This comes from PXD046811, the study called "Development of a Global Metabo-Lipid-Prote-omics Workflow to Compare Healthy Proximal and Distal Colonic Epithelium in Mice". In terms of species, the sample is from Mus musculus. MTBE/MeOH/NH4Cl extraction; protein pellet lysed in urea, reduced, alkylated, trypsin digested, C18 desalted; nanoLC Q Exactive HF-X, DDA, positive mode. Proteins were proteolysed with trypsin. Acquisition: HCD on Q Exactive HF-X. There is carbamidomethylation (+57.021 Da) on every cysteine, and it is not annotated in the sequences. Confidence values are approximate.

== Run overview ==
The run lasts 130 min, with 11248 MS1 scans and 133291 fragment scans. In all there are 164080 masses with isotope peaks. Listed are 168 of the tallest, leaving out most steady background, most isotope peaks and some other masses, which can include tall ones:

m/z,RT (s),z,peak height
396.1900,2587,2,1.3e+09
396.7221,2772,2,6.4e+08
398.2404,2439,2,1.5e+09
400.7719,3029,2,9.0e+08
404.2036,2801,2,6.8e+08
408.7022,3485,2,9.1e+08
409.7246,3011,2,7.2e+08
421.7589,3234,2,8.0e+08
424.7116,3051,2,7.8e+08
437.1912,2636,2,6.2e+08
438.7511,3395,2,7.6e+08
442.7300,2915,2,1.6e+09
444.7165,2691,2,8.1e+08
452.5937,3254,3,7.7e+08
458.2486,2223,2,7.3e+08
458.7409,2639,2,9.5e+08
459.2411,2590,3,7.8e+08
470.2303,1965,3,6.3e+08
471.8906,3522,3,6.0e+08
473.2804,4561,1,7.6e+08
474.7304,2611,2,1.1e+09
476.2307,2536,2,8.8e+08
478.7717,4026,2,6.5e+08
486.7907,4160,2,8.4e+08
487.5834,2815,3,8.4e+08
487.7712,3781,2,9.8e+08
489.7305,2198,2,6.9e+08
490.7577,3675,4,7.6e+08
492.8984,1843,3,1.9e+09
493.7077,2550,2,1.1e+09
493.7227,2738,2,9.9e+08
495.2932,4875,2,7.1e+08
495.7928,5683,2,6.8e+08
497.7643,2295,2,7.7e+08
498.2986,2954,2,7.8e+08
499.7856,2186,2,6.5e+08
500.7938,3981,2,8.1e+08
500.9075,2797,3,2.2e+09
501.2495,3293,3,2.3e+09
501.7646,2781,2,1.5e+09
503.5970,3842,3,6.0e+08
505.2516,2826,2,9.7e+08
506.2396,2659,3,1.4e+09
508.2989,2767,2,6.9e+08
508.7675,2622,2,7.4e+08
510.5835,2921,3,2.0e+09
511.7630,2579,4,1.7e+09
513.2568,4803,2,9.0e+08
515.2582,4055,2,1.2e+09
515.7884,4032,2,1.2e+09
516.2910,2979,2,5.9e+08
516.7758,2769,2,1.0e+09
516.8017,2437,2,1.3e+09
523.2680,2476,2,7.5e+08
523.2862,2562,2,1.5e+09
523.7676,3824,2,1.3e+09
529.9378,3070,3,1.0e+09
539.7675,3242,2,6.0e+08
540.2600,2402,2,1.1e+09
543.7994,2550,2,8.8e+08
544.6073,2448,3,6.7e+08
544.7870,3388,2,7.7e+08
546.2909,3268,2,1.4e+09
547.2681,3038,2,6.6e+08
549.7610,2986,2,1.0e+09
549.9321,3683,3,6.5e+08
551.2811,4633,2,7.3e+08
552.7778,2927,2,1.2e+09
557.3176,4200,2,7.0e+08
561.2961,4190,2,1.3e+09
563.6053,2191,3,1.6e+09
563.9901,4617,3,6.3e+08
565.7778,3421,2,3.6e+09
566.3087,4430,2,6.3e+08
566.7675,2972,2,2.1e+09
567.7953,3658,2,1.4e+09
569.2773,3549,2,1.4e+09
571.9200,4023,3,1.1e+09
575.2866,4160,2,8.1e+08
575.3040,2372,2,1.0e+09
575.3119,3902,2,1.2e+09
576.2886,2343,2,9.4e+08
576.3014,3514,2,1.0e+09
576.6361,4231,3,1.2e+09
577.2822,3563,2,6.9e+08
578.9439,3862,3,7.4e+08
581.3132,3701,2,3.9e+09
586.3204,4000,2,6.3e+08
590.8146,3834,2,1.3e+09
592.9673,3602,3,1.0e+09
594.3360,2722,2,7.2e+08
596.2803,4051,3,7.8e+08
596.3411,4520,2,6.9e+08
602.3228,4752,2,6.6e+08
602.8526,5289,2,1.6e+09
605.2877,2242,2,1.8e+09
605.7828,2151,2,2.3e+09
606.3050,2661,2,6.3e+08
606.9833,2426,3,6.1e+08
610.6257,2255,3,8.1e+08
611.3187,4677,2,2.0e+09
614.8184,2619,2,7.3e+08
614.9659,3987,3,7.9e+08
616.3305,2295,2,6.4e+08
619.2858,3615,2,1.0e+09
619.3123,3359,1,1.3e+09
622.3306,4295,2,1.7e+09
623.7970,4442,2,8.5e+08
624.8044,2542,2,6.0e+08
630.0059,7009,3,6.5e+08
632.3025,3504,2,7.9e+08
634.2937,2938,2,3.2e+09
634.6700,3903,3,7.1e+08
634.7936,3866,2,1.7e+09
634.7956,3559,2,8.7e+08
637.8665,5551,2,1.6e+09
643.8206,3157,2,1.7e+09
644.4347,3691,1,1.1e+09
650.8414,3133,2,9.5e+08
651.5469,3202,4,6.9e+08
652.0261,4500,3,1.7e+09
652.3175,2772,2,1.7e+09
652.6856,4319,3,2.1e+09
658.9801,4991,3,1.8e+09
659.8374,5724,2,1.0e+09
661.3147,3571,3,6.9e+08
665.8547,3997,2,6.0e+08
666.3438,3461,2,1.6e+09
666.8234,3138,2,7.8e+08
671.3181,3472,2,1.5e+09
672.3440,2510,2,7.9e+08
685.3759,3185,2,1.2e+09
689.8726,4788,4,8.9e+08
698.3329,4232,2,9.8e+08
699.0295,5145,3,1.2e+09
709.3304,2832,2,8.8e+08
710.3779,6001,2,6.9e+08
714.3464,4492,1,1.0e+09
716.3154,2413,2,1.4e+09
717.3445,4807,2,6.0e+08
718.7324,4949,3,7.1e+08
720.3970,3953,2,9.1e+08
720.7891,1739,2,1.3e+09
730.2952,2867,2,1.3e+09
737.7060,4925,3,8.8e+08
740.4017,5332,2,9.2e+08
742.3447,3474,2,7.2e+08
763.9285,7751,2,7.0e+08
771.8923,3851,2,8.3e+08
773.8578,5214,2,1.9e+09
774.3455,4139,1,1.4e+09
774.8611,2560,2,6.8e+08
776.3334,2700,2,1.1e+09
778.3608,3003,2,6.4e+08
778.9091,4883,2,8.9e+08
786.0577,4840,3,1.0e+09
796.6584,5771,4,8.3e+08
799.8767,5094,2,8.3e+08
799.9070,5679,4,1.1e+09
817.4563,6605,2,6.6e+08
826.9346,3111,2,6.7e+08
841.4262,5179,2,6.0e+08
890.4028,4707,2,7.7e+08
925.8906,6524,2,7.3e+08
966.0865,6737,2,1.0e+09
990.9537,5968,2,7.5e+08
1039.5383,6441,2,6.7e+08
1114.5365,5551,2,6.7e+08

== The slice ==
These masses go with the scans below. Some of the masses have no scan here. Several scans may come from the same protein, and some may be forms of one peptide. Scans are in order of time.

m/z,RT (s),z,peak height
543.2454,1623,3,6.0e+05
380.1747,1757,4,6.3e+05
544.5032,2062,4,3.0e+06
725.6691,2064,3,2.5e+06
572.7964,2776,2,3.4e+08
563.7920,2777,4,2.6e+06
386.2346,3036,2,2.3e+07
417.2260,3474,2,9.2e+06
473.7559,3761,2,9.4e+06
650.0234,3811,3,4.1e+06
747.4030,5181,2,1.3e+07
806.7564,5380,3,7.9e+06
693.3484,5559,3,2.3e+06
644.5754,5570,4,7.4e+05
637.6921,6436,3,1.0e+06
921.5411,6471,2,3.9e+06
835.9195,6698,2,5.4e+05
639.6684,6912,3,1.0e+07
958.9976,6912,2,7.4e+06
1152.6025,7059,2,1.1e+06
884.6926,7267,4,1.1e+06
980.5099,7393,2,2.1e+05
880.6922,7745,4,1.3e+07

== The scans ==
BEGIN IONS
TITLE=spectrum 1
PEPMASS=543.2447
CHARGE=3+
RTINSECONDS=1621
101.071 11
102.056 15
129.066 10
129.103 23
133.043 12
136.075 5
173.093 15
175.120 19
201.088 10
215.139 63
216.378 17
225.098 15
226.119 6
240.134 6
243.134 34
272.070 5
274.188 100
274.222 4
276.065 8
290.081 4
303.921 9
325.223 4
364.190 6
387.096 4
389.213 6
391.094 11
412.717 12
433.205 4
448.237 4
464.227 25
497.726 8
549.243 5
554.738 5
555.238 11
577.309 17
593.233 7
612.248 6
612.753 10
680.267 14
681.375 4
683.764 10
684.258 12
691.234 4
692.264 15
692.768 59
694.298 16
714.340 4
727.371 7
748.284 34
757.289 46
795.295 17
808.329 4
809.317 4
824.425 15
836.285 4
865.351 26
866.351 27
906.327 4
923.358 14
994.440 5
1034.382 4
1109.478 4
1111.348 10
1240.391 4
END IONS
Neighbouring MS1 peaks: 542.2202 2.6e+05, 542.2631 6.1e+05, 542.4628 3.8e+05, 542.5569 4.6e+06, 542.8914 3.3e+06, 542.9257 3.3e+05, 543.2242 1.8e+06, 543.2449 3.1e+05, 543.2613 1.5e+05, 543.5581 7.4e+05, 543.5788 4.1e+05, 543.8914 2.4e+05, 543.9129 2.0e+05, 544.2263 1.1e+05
Marked peaks: 175.120 = y1, 433.205 = y3, 593.233 = y4, 680.267 = y5, 795.295 = y6, 923.358 = y7, 225.098 = b2, 464.227 = b5, 577.309 = b6, 906.327 = y7-NH3, 1034.382 = y8-NH3, 101.071 = imm Q, 102.056 = imm E, 133.043 = imm C(cam)
ID: SHPAAIQQDSCEER
How sure: confident, 99%
From: Protein Niban 1 (Niban1, Q3UW53)

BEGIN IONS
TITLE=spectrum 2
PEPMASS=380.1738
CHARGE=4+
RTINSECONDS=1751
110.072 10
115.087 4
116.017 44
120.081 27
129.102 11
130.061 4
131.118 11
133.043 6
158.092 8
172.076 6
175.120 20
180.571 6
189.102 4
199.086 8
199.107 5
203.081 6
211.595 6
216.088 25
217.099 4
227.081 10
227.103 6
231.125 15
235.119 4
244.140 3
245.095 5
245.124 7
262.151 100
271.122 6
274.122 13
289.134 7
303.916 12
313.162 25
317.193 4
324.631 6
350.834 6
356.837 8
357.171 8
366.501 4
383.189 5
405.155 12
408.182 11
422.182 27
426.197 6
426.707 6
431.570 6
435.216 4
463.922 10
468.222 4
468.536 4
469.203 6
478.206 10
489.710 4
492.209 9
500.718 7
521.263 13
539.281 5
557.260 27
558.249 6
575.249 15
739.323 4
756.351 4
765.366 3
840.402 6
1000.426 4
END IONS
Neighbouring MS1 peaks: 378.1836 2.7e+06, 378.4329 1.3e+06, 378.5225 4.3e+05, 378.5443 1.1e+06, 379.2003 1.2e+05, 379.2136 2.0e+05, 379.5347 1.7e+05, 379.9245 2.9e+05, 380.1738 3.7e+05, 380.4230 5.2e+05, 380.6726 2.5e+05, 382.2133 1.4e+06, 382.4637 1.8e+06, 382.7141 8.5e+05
Marked peaks: 175.120 = y1, 262.151 = y2, 1000.426 = y8, 500.718 = y8^2, 557.260 = y9^2, 405.155 = b3, 158.092 = y1-NH3, 244.140 = y2-H2O, 245.124 = y2-NH3, 492.209 = y8-NH3^2, 120.081 = imm F
ID: M(+15.99)WALFEDPYSSR
How sure: probable, 90%
From: Voltage-gated potassium channel KCNC2 (Kcnc2, Q14B80) (or a close relative)

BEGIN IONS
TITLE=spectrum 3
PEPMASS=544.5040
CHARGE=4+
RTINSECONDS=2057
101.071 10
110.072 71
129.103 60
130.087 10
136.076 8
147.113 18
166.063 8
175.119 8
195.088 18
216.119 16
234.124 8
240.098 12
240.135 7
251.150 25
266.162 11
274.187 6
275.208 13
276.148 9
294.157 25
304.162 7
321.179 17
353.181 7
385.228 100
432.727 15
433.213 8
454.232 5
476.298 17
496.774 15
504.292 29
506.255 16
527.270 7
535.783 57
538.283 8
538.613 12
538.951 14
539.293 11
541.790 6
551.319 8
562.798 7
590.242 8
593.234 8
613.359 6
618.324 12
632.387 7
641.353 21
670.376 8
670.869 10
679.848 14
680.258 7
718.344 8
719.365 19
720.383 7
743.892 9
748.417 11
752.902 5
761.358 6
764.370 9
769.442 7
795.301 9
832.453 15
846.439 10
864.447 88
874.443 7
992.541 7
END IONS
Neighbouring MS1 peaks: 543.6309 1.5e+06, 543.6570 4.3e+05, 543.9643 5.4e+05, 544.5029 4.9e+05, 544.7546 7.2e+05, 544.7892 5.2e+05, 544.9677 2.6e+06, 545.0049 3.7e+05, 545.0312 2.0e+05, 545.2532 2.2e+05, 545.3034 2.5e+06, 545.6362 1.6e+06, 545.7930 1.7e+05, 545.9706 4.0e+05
Against scan 1, this peptide measures about 547.27 Da heavier. Recurring here: that scan's y1, y4 and y6.
Marked peaks: 175.119 = y1, 304.162 = y2, 593.234 = y4, 795.301 = y6, 251.150 = b2, 506.255 = b10^2, 562.798 = b11^2, 101.071 = imm Q, 110.072 = imm H
ID: IHPEASHPAAIQQDSCEER
How sure: probable, 90%
From: Protein Niban 1 (Niban1, Q3UW53)

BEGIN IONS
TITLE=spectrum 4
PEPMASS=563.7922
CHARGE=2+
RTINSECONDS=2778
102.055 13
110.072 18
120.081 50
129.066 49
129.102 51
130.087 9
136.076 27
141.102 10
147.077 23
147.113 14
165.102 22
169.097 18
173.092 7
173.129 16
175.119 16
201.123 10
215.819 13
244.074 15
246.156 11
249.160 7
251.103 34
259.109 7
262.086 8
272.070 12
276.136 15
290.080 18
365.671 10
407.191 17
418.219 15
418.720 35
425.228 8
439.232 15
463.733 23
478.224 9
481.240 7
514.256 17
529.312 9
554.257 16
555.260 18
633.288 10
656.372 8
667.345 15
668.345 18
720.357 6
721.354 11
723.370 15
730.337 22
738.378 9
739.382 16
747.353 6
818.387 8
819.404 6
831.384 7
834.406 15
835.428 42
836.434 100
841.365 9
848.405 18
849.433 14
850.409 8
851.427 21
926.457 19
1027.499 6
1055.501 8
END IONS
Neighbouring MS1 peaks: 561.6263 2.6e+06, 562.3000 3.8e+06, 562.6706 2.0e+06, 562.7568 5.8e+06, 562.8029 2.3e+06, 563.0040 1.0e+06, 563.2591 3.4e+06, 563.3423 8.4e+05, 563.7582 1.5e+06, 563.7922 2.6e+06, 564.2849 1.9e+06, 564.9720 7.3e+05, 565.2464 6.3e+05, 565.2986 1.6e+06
Marked peaks: 175.119 = y1, 246.156 = y2, 633.288 = y5, 730.337 = y6, 365.671 = y6^2, 407.191 = y7^2, 926.457 = y8, 463.733 = y8^2, 1027.499 = y9, 514.256 = y9^2, 201.123 = b2, 173.129 = a2, 102.055 = imm E
ID: VTLT(-18.01)PEEEAR
How sure: likely, 75%
Other possibilities: VT(-18.01)LTPEEEAR [unlikely, 5%]; anything else [unlikely, 20%]
Positional isomers that this scan does not fully resolve.
From: L-lactate dehydrogenase A chain (Ldha, P06151), if the peptide is right

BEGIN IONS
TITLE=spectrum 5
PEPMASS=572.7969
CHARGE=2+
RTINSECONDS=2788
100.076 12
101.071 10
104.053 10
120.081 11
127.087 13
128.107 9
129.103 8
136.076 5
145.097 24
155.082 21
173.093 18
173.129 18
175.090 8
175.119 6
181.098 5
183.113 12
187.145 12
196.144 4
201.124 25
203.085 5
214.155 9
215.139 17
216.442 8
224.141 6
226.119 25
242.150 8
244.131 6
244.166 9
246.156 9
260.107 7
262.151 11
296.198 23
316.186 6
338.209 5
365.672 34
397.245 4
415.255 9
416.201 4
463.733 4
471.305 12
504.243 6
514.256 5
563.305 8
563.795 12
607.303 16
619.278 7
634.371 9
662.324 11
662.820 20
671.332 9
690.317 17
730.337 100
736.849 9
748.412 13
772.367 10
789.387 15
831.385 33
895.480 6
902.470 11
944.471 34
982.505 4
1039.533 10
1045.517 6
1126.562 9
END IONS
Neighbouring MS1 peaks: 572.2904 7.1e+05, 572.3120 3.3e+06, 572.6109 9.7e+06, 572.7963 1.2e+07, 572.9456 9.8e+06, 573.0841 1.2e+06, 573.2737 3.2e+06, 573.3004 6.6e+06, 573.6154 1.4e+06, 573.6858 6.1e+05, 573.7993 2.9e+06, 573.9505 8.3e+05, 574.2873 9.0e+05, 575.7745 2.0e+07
Marked peaks: 175.119 = y1, 246.156 = y2, 504.243 = y4, 730.337 = y6, 365.672 = y6^2, 831.385 = y7, 944.471 = y8, 1045.517 = y9, 201.124 = b2, 415.255 = b4, 463.733 = y8-H2O^2, 514.256 = y9-H2O^2, 183.113 = b2-H2O, 296.198 = b3-H2O, 397.245 = b4-H2O, 173.129 = a2, 563.795 = precursor-H2O^2, 187.145 = internal-TL-CO, 215.139 = internal-TL, 316.186 = internal-TLT
ID: VTLTPEEEAR
How sure: confident, 99%
From: L-lactate dehydrogenase A chain (Ldha, P06151)
Further peaks fit a co-eluting peptide: QLIVANAGDSR (2+, m/z 572.31): 242.150 = b2, 262.151 = y2, 619.278 = y6, 690.317 = y7, 789.387 = y8, 902.470 = y9

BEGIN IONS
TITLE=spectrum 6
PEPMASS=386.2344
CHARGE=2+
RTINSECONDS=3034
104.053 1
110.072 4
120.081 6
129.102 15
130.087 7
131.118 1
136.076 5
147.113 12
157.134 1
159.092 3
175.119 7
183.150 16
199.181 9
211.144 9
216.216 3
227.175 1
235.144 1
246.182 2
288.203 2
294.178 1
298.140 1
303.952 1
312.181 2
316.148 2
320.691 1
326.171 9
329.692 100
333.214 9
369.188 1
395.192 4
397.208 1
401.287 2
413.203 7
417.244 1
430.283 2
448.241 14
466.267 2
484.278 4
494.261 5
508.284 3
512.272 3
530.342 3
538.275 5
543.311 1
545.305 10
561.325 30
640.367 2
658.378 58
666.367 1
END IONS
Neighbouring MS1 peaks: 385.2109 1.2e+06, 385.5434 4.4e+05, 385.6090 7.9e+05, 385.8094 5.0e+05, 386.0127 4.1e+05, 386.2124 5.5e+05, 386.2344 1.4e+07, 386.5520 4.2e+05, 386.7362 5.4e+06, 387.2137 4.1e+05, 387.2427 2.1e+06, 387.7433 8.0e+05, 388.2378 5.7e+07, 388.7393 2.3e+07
Marked peaks: 147.113 = y1, 246.182 = y2, 333.214 = y3, 448.241 = y4, 561.325 = y5, 658.378 = y6, 329.692 = y6^2, 211.144 = b2, 129.102 = y1-H2O, 130.087 = y1-NH3, 543.311 = y5-H2O, 640.367 = y6-H2O, 320.691 = y6-H2O^2, 183.150 = a2, 298.140 = internal-LDS-H2O, 316.148 = internal-LDS, 326.171 = internal-PLD, 413.203 = internal-PLDS, 512.272 = internal-PLDSV
ID: LPLDSVK
How sure: confident, 99%
From: Protein Niban 1 (Niban1, Q3UW53)

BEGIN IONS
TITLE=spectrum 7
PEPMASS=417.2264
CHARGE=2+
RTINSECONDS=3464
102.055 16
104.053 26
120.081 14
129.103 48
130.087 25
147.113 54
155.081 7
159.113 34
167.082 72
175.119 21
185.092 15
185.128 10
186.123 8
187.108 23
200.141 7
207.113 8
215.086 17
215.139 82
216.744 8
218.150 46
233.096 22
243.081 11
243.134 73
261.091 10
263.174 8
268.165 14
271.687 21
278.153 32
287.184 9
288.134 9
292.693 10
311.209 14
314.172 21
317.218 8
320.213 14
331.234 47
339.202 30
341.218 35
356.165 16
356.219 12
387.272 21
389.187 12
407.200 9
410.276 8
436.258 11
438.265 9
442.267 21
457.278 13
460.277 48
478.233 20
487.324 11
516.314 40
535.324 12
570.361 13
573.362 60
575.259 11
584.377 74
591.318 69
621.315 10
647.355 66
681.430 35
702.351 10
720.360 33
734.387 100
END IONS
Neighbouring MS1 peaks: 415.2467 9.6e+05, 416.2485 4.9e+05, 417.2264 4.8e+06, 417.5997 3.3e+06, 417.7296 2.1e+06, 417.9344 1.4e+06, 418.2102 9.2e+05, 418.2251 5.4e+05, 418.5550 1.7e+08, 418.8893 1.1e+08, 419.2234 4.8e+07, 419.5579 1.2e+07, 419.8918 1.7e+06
Marked peaks: 147.113 = y1, 218.150 = y2, 331.234 = y3, 460.277 = y4, 573.362 = y5, 287.184 = y5^2, 261.091 = b2, 129.103 = y1-H2O, 130.087 = y1-NH3, 200.141 = y2-H2O, 442.267 = y4-H2O, 243.081 = b2-H2O, 356.165 = b3-H2O, 102.055 = a1, 233.096 = a2, 314.172 = internal-ELA, 356.219 = internal-LEL, 104.053 = imm M
ID: EMLELAK
How sure: possible, 60%
Other possibilities: LELAEMK [unlikely, 25%]; anything else [unlikely, 15%]
Another sequence also explains some of the peaks.
Further peaks fit a co-eluting peptide: LKQSLPPGLAVK (3+, m/z 417.60): 317.218 = y3, 457.278 = b4, 487.324 = y5, 570.361 = b5, 584.377 = y6, 681.430 = y7

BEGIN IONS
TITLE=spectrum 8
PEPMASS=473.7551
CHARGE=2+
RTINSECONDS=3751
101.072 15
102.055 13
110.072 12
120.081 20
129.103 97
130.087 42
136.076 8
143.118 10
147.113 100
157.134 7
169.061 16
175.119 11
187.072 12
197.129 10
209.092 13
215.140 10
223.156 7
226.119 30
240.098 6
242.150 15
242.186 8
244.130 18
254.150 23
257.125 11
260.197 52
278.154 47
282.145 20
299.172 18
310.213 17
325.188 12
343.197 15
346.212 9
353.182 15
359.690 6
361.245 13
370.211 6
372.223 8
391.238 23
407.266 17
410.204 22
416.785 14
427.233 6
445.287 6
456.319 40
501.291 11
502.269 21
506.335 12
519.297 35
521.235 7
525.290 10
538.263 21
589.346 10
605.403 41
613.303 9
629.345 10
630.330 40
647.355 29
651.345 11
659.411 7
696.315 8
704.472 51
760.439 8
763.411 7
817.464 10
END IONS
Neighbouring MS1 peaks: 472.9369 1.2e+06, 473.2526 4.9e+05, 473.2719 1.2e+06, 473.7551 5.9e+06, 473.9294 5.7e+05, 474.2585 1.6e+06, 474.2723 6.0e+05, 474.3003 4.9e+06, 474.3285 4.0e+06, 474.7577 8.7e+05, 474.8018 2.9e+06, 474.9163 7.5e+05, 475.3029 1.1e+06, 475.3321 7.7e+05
Marked peaks: 147.113 = y1, 278.154 = y2, 391.238 = y3, 519.297 = y4, 647.355 = y5, 760.439 = y6, 817.464 = y7, 187.072 = b2, 129.103 = y1-H2O, 130.087 = y1-NH3, 502.269 = y4-NH3, 630.330 = y5-NH3, 169.061 = b2-H2O, 282.145 = b3-H2O, 410.204 = b4-H2O, 538.263 = b5-H2O, 651.345 = b6-H2O, 102.055 = a1, 299.172 = internal-GLQ, 370.211 = internal-LQQ, 427.233 = internal-GLQQ, 101.072 = imm Q
ID: EGLQQLMK
How sure: confident, 99%
From: Protein Niban 1 (Niban1, Q3UW53)
Further peaks fit a co-eluting peptide: DKVVVFLK (2+, m/z 474.30): 244.130 = b2, 260.197 = y2, 343.197 = b3, 407.266 = y3, 506.335 = y4, 605.403 = y5, 704.472 = y6

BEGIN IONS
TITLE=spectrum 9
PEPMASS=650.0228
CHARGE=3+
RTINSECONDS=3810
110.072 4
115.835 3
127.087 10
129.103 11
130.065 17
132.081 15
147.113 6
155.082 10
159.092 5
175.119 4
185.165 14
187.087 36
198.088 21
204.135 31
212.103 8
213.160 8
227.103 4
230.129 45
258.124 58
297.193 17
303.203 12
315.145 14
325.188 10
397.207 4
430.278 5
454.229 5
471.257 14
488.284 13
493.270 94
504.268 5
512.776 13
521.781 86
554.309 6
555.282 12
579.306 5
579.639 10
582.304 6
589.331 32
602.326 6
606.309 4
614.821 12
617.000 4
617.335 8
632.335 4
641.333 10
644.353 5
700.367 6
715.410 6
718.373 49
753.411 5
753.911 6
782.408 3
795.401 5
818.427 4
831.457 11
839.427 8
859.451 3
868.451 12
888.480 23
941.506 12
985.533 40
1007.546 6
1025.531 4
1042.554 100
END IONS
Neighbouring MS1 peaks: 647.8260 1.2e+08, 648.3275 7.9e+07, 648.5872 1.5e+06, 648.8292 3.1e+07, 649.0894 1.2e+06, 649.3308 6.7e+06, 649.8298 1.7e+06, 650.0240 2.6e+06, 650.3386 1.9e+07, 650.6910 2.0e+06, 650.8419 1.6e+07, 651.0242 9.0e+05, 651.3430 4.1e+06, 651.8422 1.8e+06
Marked peaks: 175.119 = y1, 430.278 = y4, 602.326 = y6, 715.410 = y7, 941.506 = y9, 471.257 = y9^2, 753.411 = y14^2, 868.451 = y16^2, 579.306 = y16^3, 617.000 = y17^3, 213.160 = b2, 1007.546 = b9, 859.451 = y16-H2O^2, 185.165 = a2, 644.353 = precursor-NH3^3, 110.072 = imm H, 579.639 = y16^3+i, 617.335 = y17^3+i, 753.911 = y14^2+i
ID: VLTEKELGHPEIGDAIAR
How sure: probable, 90%
From: Farnesyl pyrophosphate synthase (Fdps, Q920E5)
Further peaks fit a co-eluting peptide: AWGPGLETGQVGK (2+, m/z 650.34): 147.113 = y1, 204.135 = y2, 258.124 = b2, 303.203 = y3, 315.145 = b3, 488.284 = y5, 582.304 = b6, 589.331 = y6, 718.373 = y7, 831.457 = y8, 888.480 = y9, 985.533 = y10, 1042.554 = y11

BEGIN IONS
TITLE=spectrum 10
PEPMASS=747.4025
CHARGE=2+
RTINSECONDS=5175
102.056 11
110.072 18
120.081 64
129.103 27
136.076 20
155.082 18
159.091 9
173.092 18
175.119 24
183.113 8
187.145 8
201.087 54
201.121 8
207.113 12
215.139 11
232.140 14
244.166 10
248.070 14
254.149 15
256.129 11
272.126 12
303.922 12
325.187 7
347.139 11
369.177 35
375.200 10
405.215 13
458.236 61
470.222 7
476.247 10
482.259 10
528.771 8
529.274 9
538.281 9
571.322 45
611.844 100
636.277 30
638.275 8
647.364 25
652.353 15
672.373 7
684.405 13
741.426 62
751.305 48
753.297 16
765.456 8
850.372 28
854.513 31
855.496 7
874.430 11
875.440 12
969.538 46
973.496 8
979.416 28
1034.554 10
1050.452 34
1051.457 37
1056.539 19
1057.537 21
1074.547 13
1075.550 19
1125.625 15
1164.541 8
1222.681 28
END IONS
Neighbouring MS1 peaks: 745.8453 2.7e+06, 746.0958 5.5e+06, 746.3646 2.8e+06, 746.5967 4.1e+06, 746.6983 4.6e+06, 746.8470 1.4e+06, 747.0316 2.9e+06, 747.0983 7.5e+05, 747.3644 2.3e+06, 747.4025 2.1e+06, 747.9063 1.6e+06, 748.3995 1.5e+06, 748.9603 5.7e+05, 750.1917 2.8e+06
Marked peaks: 175.119 = y1, 232.140 = y2, 458.236 = y4, 571.322 = y5, 684.405 = y6, 741.426 = y7, 854.513 = y8, 969.538 = y9, 1125.625 = y11, 1222.681 = y12, 611.844 = y12^2, 647.364 = y13^2, 201.087 = b2, 272.126 = b3, 369.177 = b4, 173.092 = a2, 155.082 = internal-PG, 254.149 = internal-PGV, 325.187 = internal-APGV, 482.259 = internal-PGVDL, 102.056 = imm E
ID: AEAPGVDLGILPEGR
How sure: confident, 99%
From: Protein Niban 1 (Niban1, Q3UW53)

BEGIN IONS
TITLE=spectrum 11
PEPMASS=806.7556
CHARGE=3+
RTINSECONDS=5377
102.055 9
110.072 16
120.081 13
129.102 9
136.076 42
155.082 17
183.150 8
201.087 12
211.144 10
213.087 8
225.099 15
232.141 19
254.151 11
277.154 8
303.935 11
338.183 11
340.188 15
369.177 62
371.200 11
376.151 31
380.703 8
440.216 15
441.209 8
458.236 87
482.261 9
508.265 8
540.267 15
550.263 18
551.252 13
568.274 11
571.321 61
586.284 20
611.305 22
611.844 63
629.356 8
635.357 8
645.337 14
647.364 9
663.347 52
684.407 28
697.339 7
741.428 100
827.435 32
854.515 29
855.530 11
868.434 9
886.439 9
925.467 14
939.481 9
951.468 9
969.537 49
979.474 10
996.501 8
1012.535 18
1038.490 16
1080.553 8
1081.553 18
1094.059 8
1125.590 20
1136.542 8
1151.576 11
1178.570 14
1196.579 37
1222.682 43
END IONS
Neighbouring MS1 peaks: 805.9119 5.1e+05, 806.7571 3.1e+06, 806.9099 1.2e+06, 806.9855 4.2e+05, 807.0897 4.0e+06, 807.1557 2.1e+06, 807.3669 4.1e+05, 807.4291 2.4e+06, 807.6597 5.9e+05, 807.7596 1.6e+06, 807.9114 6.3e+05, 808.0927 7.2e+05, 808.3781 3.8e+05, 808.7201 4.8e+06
Relative to scan 10, the neutral mass is about 924.45 Da heavier. The peaks in common include that scan's y5, y6, y7, y8, y9, y12, y12^2 and y13^2. Moved by the same mass: that scan's b3 to 1196.579 (b11 here).
Marked peaks: 232.141 = y2, 458.236 = y4, 571.321 = y5, 684.407 = y6, 741.428 = y7, 854.515 = y8, 969.537 = y9, 1222.682 = y12, 611.844 = y12^2, 647.364 = y13^2, 586.284 = b5, 925.467 = b8, 996.501 = b9, 1196.579 = b11, 1094.059 = b21^2, 441.209 = y4-NH3, 369.177 = b3-H2O, 440.216 = b4-H2O, 568.274 = b5-H2O, 979.474 = b9-NH3, 1178.570 = b11-H2O, 102.055 = a1, 155.082 = internal-PG, 183.150 = internal-PL-CO, 201.087 = internal-EA, 211.144 = internal-PL, 254.151 = internal-PGV, 340.188 = internal-PLE, 482.261 = internal-PGVDL, 540.267 = internal-PLEAE, 611.305 = internal-PLEAEA
ID: EKEAQPLEAEAPGVDLGILPEGR
How sure: confident, 99%
From: Protein Niban 1 (Niban1, Q3UW53)
Further peaks fit a co-eluting peptide: HSLPDLPYDYGALEPHINAQIMQLHHSK (4+, m/z 806.90): 225.099 = b2, 338.183 = b3, 508.265 = y4, 550.263 = b5, 663.347 = b6, 1038.490 = b9

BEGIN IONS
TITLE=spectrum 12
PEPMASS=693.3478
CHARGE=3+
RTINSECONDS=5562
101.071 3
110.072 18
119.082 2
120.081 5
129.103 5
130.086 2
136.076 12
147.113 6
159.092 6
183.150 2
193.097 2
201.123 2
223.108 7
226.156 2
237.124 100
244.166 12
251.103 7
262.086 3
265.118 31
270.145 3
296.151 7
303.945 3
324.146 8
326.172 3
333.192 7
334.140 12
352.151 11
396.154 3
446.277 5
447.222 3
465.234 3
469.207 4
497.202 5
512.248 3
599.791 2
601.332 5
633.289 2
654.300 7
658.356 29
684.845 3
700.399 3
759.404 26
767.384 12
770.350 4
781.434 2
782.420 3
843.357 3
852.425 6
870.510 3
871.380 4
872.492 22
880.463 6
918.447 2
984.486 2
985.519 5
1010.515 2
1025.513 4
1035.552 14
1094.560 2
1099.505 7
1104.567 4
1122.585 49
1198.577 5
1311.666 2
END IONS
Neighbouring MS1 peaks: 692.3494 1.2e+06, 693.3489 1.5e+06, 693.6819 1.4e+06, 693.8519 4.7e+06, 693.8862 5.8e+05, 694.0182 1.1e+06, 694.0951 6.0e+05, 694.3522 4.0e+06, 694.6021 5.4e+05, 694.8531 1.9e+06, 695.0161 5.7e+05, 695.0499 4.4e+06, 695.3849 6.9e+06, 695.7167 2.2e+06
Marked peaks: 147.113 = y1, 244.166 = y2, 633.289 = y5, 770.350 = y6, 984.486 = y8, 1099.505 = y9, 1198.577 = y10, 599.791 = y10^2, 1311.666 = y11, 324.146 = b2, 654.300 = b6, 767.384 = b7, 880.463 = b8, 1094.560 = b10, 852.425 = b15^2, 129.103 = y1-H2O, 130.086 = y1-NH3, 226.156 = y2-H2O, 296.151 = a2, 396.154 = internal-HEE, 497.202 = internal-THEE, 110.072 = imm H, 159.092 = imm W
ID: HWGSSVLLVDLTHEEMPK
How sure: probable, 90%
From: Large ribosomal subunit protein uL4m (Mrpl4, Q9DCU6)
Further peaks fit a co-eluting peptide: TYSYLTPDLWK (2+, m/z 693.85): 265.118 = b2, 333.192 = y2, 352.151 = b3, 446.277 = y3, 658.356 = y5, 759.404 = y6, 872.492 = y7, 1035.552 = y8, 1122.585 = y9

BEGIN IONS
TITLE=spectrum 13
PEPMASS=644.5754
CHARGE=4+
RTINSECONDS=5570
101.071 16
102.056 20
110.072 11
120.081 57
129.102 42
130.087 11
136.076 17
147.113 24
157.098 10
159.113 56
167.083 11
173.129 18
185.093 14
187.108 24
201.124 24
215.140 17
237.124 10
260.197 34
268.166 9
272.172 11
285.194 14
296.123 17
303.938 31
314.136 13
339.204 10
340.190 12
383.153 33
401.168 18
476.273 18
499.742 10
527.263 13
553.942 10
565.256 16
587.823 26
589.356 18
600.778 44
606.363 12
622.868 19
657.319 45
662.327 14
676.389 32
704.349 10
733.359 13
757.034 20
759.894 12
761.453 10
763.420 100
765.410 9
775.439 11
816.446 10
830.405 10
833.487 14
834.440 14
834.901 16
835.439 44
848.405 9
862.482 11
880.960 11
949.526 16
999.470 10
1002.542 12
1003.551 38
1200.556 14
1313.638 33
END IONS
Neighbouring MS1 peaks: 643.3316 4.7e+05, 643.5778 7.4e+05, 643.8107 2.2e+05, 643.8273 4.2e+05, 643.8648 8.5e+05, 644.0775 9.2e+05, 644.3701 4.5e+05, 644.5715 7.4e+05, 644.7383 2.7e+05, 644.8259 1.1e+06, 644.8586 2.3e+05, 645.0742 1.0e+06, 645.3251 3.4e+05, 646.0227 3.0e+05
Marked peaks: 147.113 = y1, 260.197 = y2, 476.273 = y4, 589.356 = y5, 676.389 = y6, 763.420 = y7, 862.482 = y8, 949.526 = y9, 499.742 = b8^2, 565.256 = b9^2, 1200.556 = b10, 600.778 = b10^2, 1313.638 = b11, 657.319 = b11^2, 129.102 = y1-H2O, 130.087 = y1-NH3, 848.405 = b15-H2O^2, 296.123 = internal-PSE-H2O, 314.136 = internal-PSE, 401.168 = internal-PSES, 102.056 = imm E, 110.072 = imm H, 120.081 = imm F
ID: KHNLFEDNMALPSESVSSLTDLK
How sure: confident, 99%
From: Protein Niban 1 (Niban1, Q3UW53)

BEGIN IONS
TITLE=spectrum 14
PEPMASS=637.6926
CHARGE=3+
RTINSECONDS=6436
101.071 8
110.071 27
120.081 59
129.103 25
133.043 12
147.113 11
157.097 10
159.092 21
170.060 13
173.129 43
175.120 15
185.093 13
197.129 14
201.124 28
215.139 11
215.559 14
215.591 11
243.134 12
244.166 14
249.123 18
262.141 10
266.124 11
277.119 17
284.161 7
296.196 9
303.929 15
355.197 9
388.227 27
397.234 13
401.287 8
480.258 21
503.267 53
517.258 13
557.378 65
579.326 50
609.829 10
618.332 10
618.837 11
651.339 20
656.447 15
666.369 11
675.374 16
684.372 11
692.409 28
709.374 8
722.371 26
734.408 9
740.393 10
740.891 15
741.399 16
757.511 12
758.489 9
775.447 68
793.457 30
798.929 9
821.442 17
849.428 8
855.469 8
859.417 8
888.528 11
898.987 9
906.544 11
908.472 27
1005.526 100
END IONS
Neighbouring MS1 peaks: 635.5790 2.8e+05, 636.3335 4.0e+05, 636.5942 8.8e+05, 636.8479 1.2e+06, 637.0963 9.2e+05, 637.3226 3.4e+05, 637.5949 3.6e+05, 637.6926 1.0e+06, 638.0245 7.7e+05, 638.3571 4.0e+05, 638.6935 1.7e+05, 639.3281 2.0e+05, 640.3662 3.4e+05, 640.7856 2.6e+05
Marked peaks: 147.113 = y1, 262.141 = y2, 651.339 = y5, 722.371 = y6, 821.442 = y7, 908.472 = y8, 1005.526 = y9, 503.267 = y9^2, 266.124 = b2, 480.258 = b4, 579.326 = b5, 692.409 = b6, 793.457 = b7, 397.234 = b7^2, 906.544 = b8, 129.103 = y1-H2O, 775.447 = b7-H2O, 388.227 = b7-H2O^2, 888.528 = b8-H2O, 157.097 = internal-PS-CO, 185.093 = internal-PS, 197.129 = internal-TL-H2O, 215.139 = internal-TL, 243.134 = internal-LE, 284.161 = internal-PSV, 355.197 = internal-PSVA, 101.071 = imm Q, 110.071 = imm H, 120.081 = imm F
ID: HQTLVLTLPSVAFLEDK
How sure: confident, 99%
From: Large ribosomal subunit protein uL4m (Mrpl4, Q9DCU6)

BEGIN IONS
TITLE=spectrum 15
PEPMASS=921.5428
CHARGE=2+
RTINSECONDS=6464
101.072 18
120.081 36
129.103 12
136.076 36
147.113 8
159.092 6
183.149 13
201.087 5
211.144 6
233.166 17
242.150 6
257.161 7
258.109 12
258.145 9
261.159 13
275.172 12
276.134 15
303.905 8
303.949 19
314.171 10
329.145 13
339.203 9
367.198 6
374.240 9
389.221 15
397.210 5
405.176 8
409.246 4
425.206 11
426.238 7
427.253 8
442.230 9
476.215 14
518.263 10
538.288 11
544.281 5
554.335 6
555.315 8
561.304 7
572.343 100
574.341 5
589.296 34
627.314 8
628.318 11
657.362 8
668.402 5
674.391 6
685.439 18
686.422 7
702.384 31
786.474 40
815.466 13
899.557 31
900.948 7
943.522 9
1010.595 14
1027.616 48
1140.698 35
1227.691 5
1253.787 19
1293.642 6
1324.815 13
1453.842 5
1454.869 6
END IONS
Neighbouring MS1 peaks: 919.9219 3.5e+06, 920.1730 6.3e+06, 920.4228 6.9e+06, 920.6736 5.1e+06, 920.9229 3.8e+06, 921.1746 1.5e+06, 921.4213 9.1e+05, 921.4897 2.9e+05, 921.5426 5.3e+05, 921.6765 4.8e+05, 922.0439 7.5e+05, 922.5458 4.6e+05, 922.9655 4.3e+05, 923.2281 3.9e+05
Marked peaks: 147.113 = y1, 275.172 = y2, 374.240 = y3, 572.343 = y5, 786.474 = y7, 899.557 = y8, 1027.616 = y9, 1140.698 = y10, 1253.787 = y11, 1324.815 = y12, 261.159 = b2, 389.221 = b3, 518.263 = b4, 589.296 = b5, 702.384 = b6, 815.466 = b7, 943.522 = b8, 129.103 = y1-H2O, 257.161 = y2-H2O, 258.145 = y2-NH3, 554.335 = y5-H2O, 555.315 = y5-NH3, 668.402 = y6-NH3, 1010.595 = y9-NH3, 233.166 = a2, 561.304 = a5, 674.391 = a6, 183.149 = internal-LP-CO, 201.087 = internal-EA, 211.144 = internal-LP, 242.150 = internal-IQ, 258.109 = internal-QE, 276.134 = internal-FQ, 314.171 = internal-EAL, 329.145 = internal-QEA, 405.176 = internal-FQE, 426.238 = internal-PTVQ, 427.253 = internal-EALI, 442.230 = internal-QEAL, 476.215 = internal-FQEA, 101.072 = imm Q, 120.081 = imm F
ID: IFQEALIQITLPTVQK
How sure: confident, 99%
From: Protein Niban 1 (Niban1, Q3UW53)

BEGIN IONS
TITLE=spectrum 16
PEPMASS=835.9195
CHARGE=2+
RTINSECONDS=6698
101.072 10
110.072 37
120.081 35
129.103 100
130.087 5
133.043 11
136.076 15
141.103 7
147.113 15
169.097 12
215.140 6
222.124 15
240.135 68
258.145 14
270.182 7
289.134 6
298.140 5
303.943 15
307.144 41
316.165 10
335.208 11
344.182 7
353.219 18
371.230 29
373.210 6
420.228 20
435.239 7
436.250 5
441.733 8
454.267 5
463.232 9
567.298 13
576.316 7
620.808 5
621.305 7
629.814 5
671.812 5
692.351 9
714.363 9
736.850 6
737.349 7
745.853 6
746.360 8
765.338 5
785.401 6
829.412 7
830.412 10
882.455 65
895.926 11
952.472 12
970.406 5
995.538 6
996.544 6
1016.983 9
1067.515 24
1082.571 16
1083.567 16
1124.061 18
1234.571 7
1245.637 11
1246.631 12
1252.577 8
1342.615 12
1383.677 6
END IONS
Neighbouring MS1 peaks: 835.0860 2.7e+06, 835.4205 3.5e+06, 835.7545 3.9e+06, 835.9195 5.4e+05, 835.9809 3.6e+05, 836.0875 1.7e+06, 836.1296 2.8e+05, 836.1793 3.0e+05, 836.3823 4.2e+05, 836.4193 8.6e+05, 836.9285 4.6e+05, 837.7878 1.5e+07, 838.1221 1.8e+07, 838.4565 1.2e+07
Marked peaks: no assignments
ID: unidentified

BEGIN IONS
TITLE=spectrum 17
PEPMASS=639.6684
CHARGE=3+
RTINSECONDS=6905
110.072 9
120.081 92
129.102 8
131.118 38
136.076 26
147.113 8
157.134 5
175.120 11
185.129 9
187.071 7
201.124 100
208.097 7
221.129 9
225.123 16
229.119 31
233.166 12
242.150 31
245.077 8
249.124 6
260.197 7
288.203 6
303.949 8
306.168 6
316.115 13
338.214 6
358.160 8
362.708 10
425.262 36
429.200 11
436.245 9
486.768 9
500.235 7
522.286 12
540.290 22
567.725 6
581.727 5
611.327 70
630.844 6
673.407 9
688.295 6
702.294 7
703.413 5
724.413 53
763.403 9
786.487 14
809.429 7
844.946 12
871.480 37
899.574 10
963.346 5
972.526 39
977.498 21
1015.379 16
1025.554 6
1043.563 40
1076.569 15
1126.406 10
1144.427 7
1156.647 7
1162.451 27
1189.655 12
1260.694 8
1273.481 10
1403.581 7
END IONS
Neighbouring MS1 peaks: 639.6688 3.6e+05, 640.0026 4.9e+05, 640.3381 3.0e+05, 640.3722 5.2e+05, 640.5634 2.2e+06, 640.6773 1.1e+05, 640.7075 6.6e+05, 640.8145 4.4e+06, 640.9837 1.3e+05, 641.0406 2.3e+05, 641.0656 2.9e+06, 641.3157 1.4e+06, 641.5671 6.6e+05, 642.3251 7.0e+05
Marked peaks: 147.113 = y1, 260.197 = y2, 763.403 = y6, 977.498 = y8, 1076.569 = y9, 1189.655 = y10, 1260.694 = y11, 630.844 = y11^2, 809.429 = y14^2, 844.946 = y15^2, 229.119 = b2, 129.102 = y1-H2O, 201.124 = a2, 316.115 = internal-ADE, 358.160 = internal-DEL, 429.200 = internal-LADE
ID: DLADELALVDVMEDKLK
How sure: confident, 99%
From: L-lactate dehydrogenase A chain (Ldha, P06151)
Further peaks fit a co-eluting peptide: LQEGYDHSYYFIATFIADHIR (4+, m/z 640.56): 175.120 = y1, 242.150 = b2, 288.203 = y2, 425.262 = y3, 540.290 = y4, 611.327 = y5, 724.413 = y6, 871.480 = y7, 972.526 = y8, 1043.563 = y9, 1156.647 = y10

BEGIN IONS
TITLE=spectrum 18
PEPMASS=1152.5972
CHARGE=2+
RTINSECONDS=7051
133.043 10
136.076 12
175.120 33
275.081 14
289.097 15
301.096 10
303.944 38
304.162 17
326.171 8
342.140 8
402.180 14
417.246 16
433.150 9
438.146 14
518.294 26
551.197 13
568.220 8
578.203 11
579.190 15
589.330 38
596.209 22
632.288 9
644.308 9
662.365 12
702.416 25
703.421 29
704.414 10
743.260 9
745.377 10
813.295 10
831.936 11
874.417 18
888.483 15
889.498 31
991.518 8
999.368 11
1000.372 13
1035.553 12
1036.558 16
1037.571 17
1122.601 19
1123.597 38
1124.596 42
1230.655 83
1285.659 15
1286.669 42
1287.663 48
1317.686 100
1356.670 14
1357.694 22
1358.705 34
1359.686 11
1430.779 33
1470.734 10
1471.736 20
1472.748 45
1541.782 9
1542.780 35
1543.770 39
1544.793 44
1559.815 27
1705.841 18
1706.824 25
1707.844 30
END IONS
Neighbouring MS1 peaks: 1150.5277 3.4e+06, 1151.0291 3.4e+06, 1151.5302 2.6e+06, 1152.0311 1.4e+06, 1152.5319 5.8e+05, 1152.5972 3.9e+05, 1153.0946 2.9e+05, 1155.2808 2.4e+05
Marked peaks: 175.120 = y1, 662.365 = y6, 991.518 = y9, 1230.655 = y12, 1317.686 = y13, 1430.779 = y14, 1559.815 = y15, 632.288 = b5, 745.377 = b6, 874.417 = b7, 1542.780 = y15-NH3, 402.180 = internal-ICQ, 133.043 = imm C(cam)
ID: VMICQLEISPAASLEALTMAR
How sure: probable, 90%
From: Ribokinase (Rbks, Q8R1Q9)

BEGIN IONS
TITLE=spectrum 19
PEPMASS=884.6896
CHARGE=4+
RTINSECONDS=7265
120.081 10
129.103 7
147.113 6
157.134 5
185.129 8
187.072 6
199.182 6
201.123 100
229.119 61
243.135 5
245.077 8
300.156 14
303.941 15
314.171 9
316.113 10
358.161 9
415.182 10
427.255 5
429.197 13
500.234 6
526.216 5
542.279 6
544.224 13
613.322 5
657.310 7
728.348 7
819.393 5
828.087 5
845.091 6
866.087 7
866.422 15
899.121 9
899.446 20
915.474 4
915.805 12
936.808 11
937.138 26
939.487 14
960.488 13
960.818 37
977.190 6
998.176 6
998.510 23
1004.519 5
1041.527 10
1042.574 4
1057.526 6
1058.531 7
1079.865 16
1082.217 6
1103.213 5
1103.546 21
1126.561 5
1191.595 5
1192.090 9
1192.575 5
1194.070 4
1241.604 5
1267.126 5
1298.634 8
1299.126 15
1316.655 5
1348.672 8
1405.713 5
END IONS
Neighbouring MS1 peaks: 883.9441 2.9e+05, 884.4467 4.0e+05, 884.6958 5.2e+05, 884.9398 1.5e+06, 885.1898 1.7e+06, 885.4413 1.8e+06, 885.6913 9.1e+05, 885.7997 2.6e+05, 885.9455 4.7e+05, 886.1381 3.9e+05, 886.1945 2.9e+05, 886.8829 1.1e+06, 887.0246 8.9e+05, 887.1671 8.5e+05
Marked peaks: 147.113 = y1, 819.393 = y14^2, 1191.595 = y20^2, 1298.634 = y22^2, 866.087 = y22^3, 899.121 = y23^3, 936.808 = y24^3, 960.488 = y25^3, 998.176 = y26^3, 1103.213 = y29^3, 229.119 = b2, 300.156 = b3, 415.182 = b4, 544.224 = b5, 657.310 = b6, 728.348 = b7, 129.103 = y1-H2O, 526.216 = b5-H2O, 201.123 = a2, 157.134 = internal-LA-CO, 185.129 = internal-LA, 187.072 = internal-AD, 243.135 = internal-EL, 245.077 = internal-DE, 314.171 = internal-ELA, 316.113 = internal-ADE, 358.161 = internal-DEL, 427.255 = internal-ELAL, 429.197 = internal-LADE, 120.081 = imm F, 866.422 = y22^3+i, 937.138 = y24^3+i, 960.818 = y25^3+i, 1192.090 = y20^2+i, 1299.126 = y22^2+i
ID: DLADELALVDVMEDKLKGEM(+15.99)M(+15.99)DLQHGSLFLK
How sure: likely, 75%
Other possibilities: DLADELALVDVM(+15.99)EDKLKGEMM(+15.99)DLQHGSLFLK [unlikely, 5%]; DLADELALVDVM(+15.99)EDKLKGEM(+15.99)MDLQHGSLFLK [unlikely, 5%]
Positional isomers that this scan does not fully resolve.
From: L-lactate dehydrogenase A chain (Ldha, P06151)

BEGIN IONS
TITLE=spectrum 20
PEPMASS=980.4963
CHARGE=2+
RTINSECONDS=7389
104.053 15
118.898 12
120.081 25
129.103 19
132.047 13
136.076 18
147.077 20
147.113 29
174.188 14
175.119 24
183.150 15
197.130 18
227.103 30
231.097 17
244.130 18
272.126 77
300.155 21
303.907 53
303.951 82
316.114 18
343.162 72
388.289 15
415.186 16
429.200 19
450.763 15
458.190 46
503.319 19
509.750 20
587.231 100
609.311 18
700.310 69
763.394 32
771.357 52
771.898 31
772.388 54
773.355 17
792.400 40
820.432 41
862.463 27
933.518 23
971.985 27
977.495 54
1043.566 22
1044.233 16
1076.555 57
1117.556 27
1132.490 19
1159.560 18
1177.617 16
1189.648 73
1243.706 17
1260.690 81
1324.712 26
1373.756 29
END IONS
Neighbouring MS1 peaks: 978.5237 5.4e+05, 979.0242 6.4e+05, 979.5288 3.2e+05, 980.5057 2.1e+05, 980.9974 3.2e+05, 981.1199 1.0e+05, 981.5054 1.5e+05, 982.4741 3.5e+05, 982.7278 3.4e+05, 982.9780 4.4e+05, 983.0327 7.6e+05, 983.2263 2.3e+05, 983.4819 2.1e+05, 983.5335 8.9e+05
Relative to scan 17, the neutral mass is about 42.99 Da heavier. Recurring here: that scan's y1, y6, y8, y9, y10 and y11.
Marked peaks: 147.113 = y1, 388.289 = y3, 503.319 = y4, 763.394 = y6, 862.463 = y7, 977.495 = y8, 1076.555 = y9, 1189.648 = y10, 1260.690 = y11, 1373.756 = y12, 272.126 = b2, 343.162 = b3, 458.190 = b4, 587.231 = b5, 700.310 = b6, 771.357 = b7, 129.103 = y1-H2O, 244.130 = a2, 971.985 = precursor-NH3^2, 300.155 = internal-LAD, 316.114 = internal-ADE, 429.200 = internal-LADE, 104.053 = imm M
ID: (+43.01)-DLADELALVDVMEDKLK
How sure: probable, 85%
Other possibilities: anything else [unlikely, 15%]
From: L-lactate dehydrogenase A chain (Ldha, P06151)

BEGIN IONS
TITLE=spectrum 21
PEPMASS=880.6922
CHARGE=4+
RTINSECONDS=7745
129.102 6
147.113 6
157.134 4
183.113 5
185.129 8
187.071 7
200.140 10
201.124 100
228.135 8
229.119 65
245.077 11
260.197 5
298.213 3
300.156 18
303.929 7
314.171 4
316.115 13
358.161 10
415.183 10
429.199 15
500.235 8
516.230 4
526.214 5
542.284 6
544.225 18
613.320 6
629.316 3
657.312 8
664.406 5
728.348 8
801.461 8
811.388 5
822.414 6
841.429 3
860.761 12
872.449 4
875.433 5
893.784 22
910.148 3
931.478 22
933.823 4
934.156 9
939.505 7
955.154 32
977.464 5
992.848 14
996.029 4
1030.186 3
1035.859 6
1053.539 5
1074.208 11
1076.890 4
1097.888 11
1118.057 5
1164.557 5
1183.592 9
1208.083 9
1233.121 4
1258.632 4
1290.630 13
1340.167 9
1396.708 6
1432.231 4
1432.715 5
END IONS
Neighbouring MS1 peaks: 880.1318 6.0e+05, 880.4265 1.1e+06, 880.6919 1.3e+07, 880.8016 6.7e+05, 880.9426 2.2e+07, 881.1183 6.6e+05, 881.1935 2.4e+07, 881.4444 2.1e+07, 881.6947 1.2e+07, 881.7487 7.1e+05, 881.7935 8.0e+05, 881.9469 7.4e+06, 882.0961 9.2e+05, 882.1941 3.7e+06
Against scan 17, this peptide measures about 1602.76 Da heavier. Recurring here: that scan's b2, y1 and y2. Shifted by that mass, divided by the ion's charge: that scan's y11^2 to 1432.231 (y25^2 here).
Marked peaks: 147.113 = y1, 260.197 = y2, 664.406 = y6, 801.461 = y7, 811.388 = y14^2, 875.433 = y15^2, 996.029 = y17^2, 1053.539 = y18^2, 1118.057 = y19^2, 1183.592 = y20^2, 1233.121 = y21^2, 822.414 = y21^3, 1290.630 = y22^2, 860.761 = y22^3, 1340.167 = y23^2, 893.784 = y23^3, 1396.708 = y24^2, 931.478 = y24^3, 1432.231 = y25^2, 955.154 = y25^3, 992.848 = y26^3, 1035.859 = y27^3, 1074.208 = y28^3, 1097.888 = y29^3, 229.119 = b2, 300.156 = b3, 415.183 = b4, 544.225 = b5, 657.312 = b6, 728.348 = b7, 841.429 = b8, 129.102 = y1-H2O, 1258.632 = y22-CH4SO^2, 526.214 = b5-H2O, 201.124 = a2, 516.230 = a5, 629.316 = a6, 157.134 = internal-LA-CO, 185.129 = internal-LA, 187.071 = internal-AD, 245.077 = internal-DE, 298.213 = internal-LAL, 314.171 = internal-ELA, 316.115 = internal-ADE, 358.161 = internal-DEL, 429.199 = internal-LADE
ID: DLADELALVDVMEDKLKGEMM(+15.99)DLQHGSLFLK
How sure: possible, 55%
Other possibilities: DLADELALVDVMEDKLKGEM(+15.99)MDLQHGSLFLK [possible, 40%]
Positional isomers that this scan does not fully resolve.
From: L-lactate dehydrogenase A chain (Ldha, P06151)

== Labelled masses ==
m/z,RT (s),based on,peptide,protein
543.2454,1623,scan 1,SHPAAIQQDSCEER,Niban1
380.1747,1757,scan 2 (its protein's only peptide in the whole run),M(+15.99)WALFEDPYSSR,Kcnc2 (or a close relative) (rests on one peptide)
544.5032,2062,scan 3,IHPEASHPAAIQQDSCEER,Niban1
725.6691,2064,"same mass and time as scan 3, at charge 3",IHPEASHPAAIQQDSCEER,Niban1
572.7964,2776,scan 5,VTLTPEEEAR,Ldha
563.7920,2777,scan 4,VTLT(-18.01)PEEEAR (uncertain),"Ldha, if the peptide is right"
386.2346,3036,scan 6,LPLDSVK,Niban1
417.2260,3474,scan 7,EMLELAK (uncertain),-
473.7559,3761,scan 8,EGLQQLMK,Niban1
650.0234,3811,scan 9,VLTEKELGHPEIGDAIAR,Fdps
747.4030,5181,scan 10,AEAPGVDLGILPEGR,Niban1
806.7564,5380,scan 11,EKEAQPLEAEAPGVDLGILPEGR,Niban1
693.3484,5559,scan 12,HWGSSVLLVDLTHEEMPK,Mrpl4
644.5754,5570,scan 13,KHNLFEDNMALPSESVSSLTDLK,Niban1
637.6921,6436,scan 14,HQTLVLTLPSVAFLEDK,Mrpl4
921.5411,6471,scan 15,IFQEALIQITLPTVQK,Niban1
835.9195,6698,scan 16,unknown,-
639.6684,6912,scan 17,DLADELALVDVMEDKLK,Ldha
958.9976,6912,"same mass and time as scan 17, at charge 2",DLADELALVDVMEDKLK,Ldha
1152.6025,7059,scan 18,VMICQLEISPAASLEALTMAR,Rbks
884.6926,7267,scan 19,DLADELALVDVMEDKLKGEM(+15.99)M(+15.99)DLQHGSLFLK (site uncertain),Ldha
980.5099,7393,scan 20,(+43.01)-DLADELALVDVMEDKLK,Ldha
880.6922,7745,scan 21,DLADELALVDVMEDKLKGEMM(+15.99)DLQHGSLFLK (site uncertain),Ldha

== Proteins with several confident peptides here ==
- Scans 1, 3, 6, 8, 10, 11, 13 and 15: 8 peptides of Protein Niban 1 (Niban1, Q3UW53). These scans cover residues 390-404, 494-509, 564-586, 741-759 and 763-785 of its 926 residues.
- Scans 5, 17, 19, 20 and 21: 3 peptides of L-lactate dehydrogenase A chain (Ldha, P06151). These scans cover residues 43-73 and 306-315 of its 332 residues. Scan 4 may belong here too.
- Scans 12 and 14: 2 peptides of Large ribosomal subunit protein uL4m (Mrpl4, Q9DCU6). These scans cover residues 211-228 and 256-272 of its 294 residues.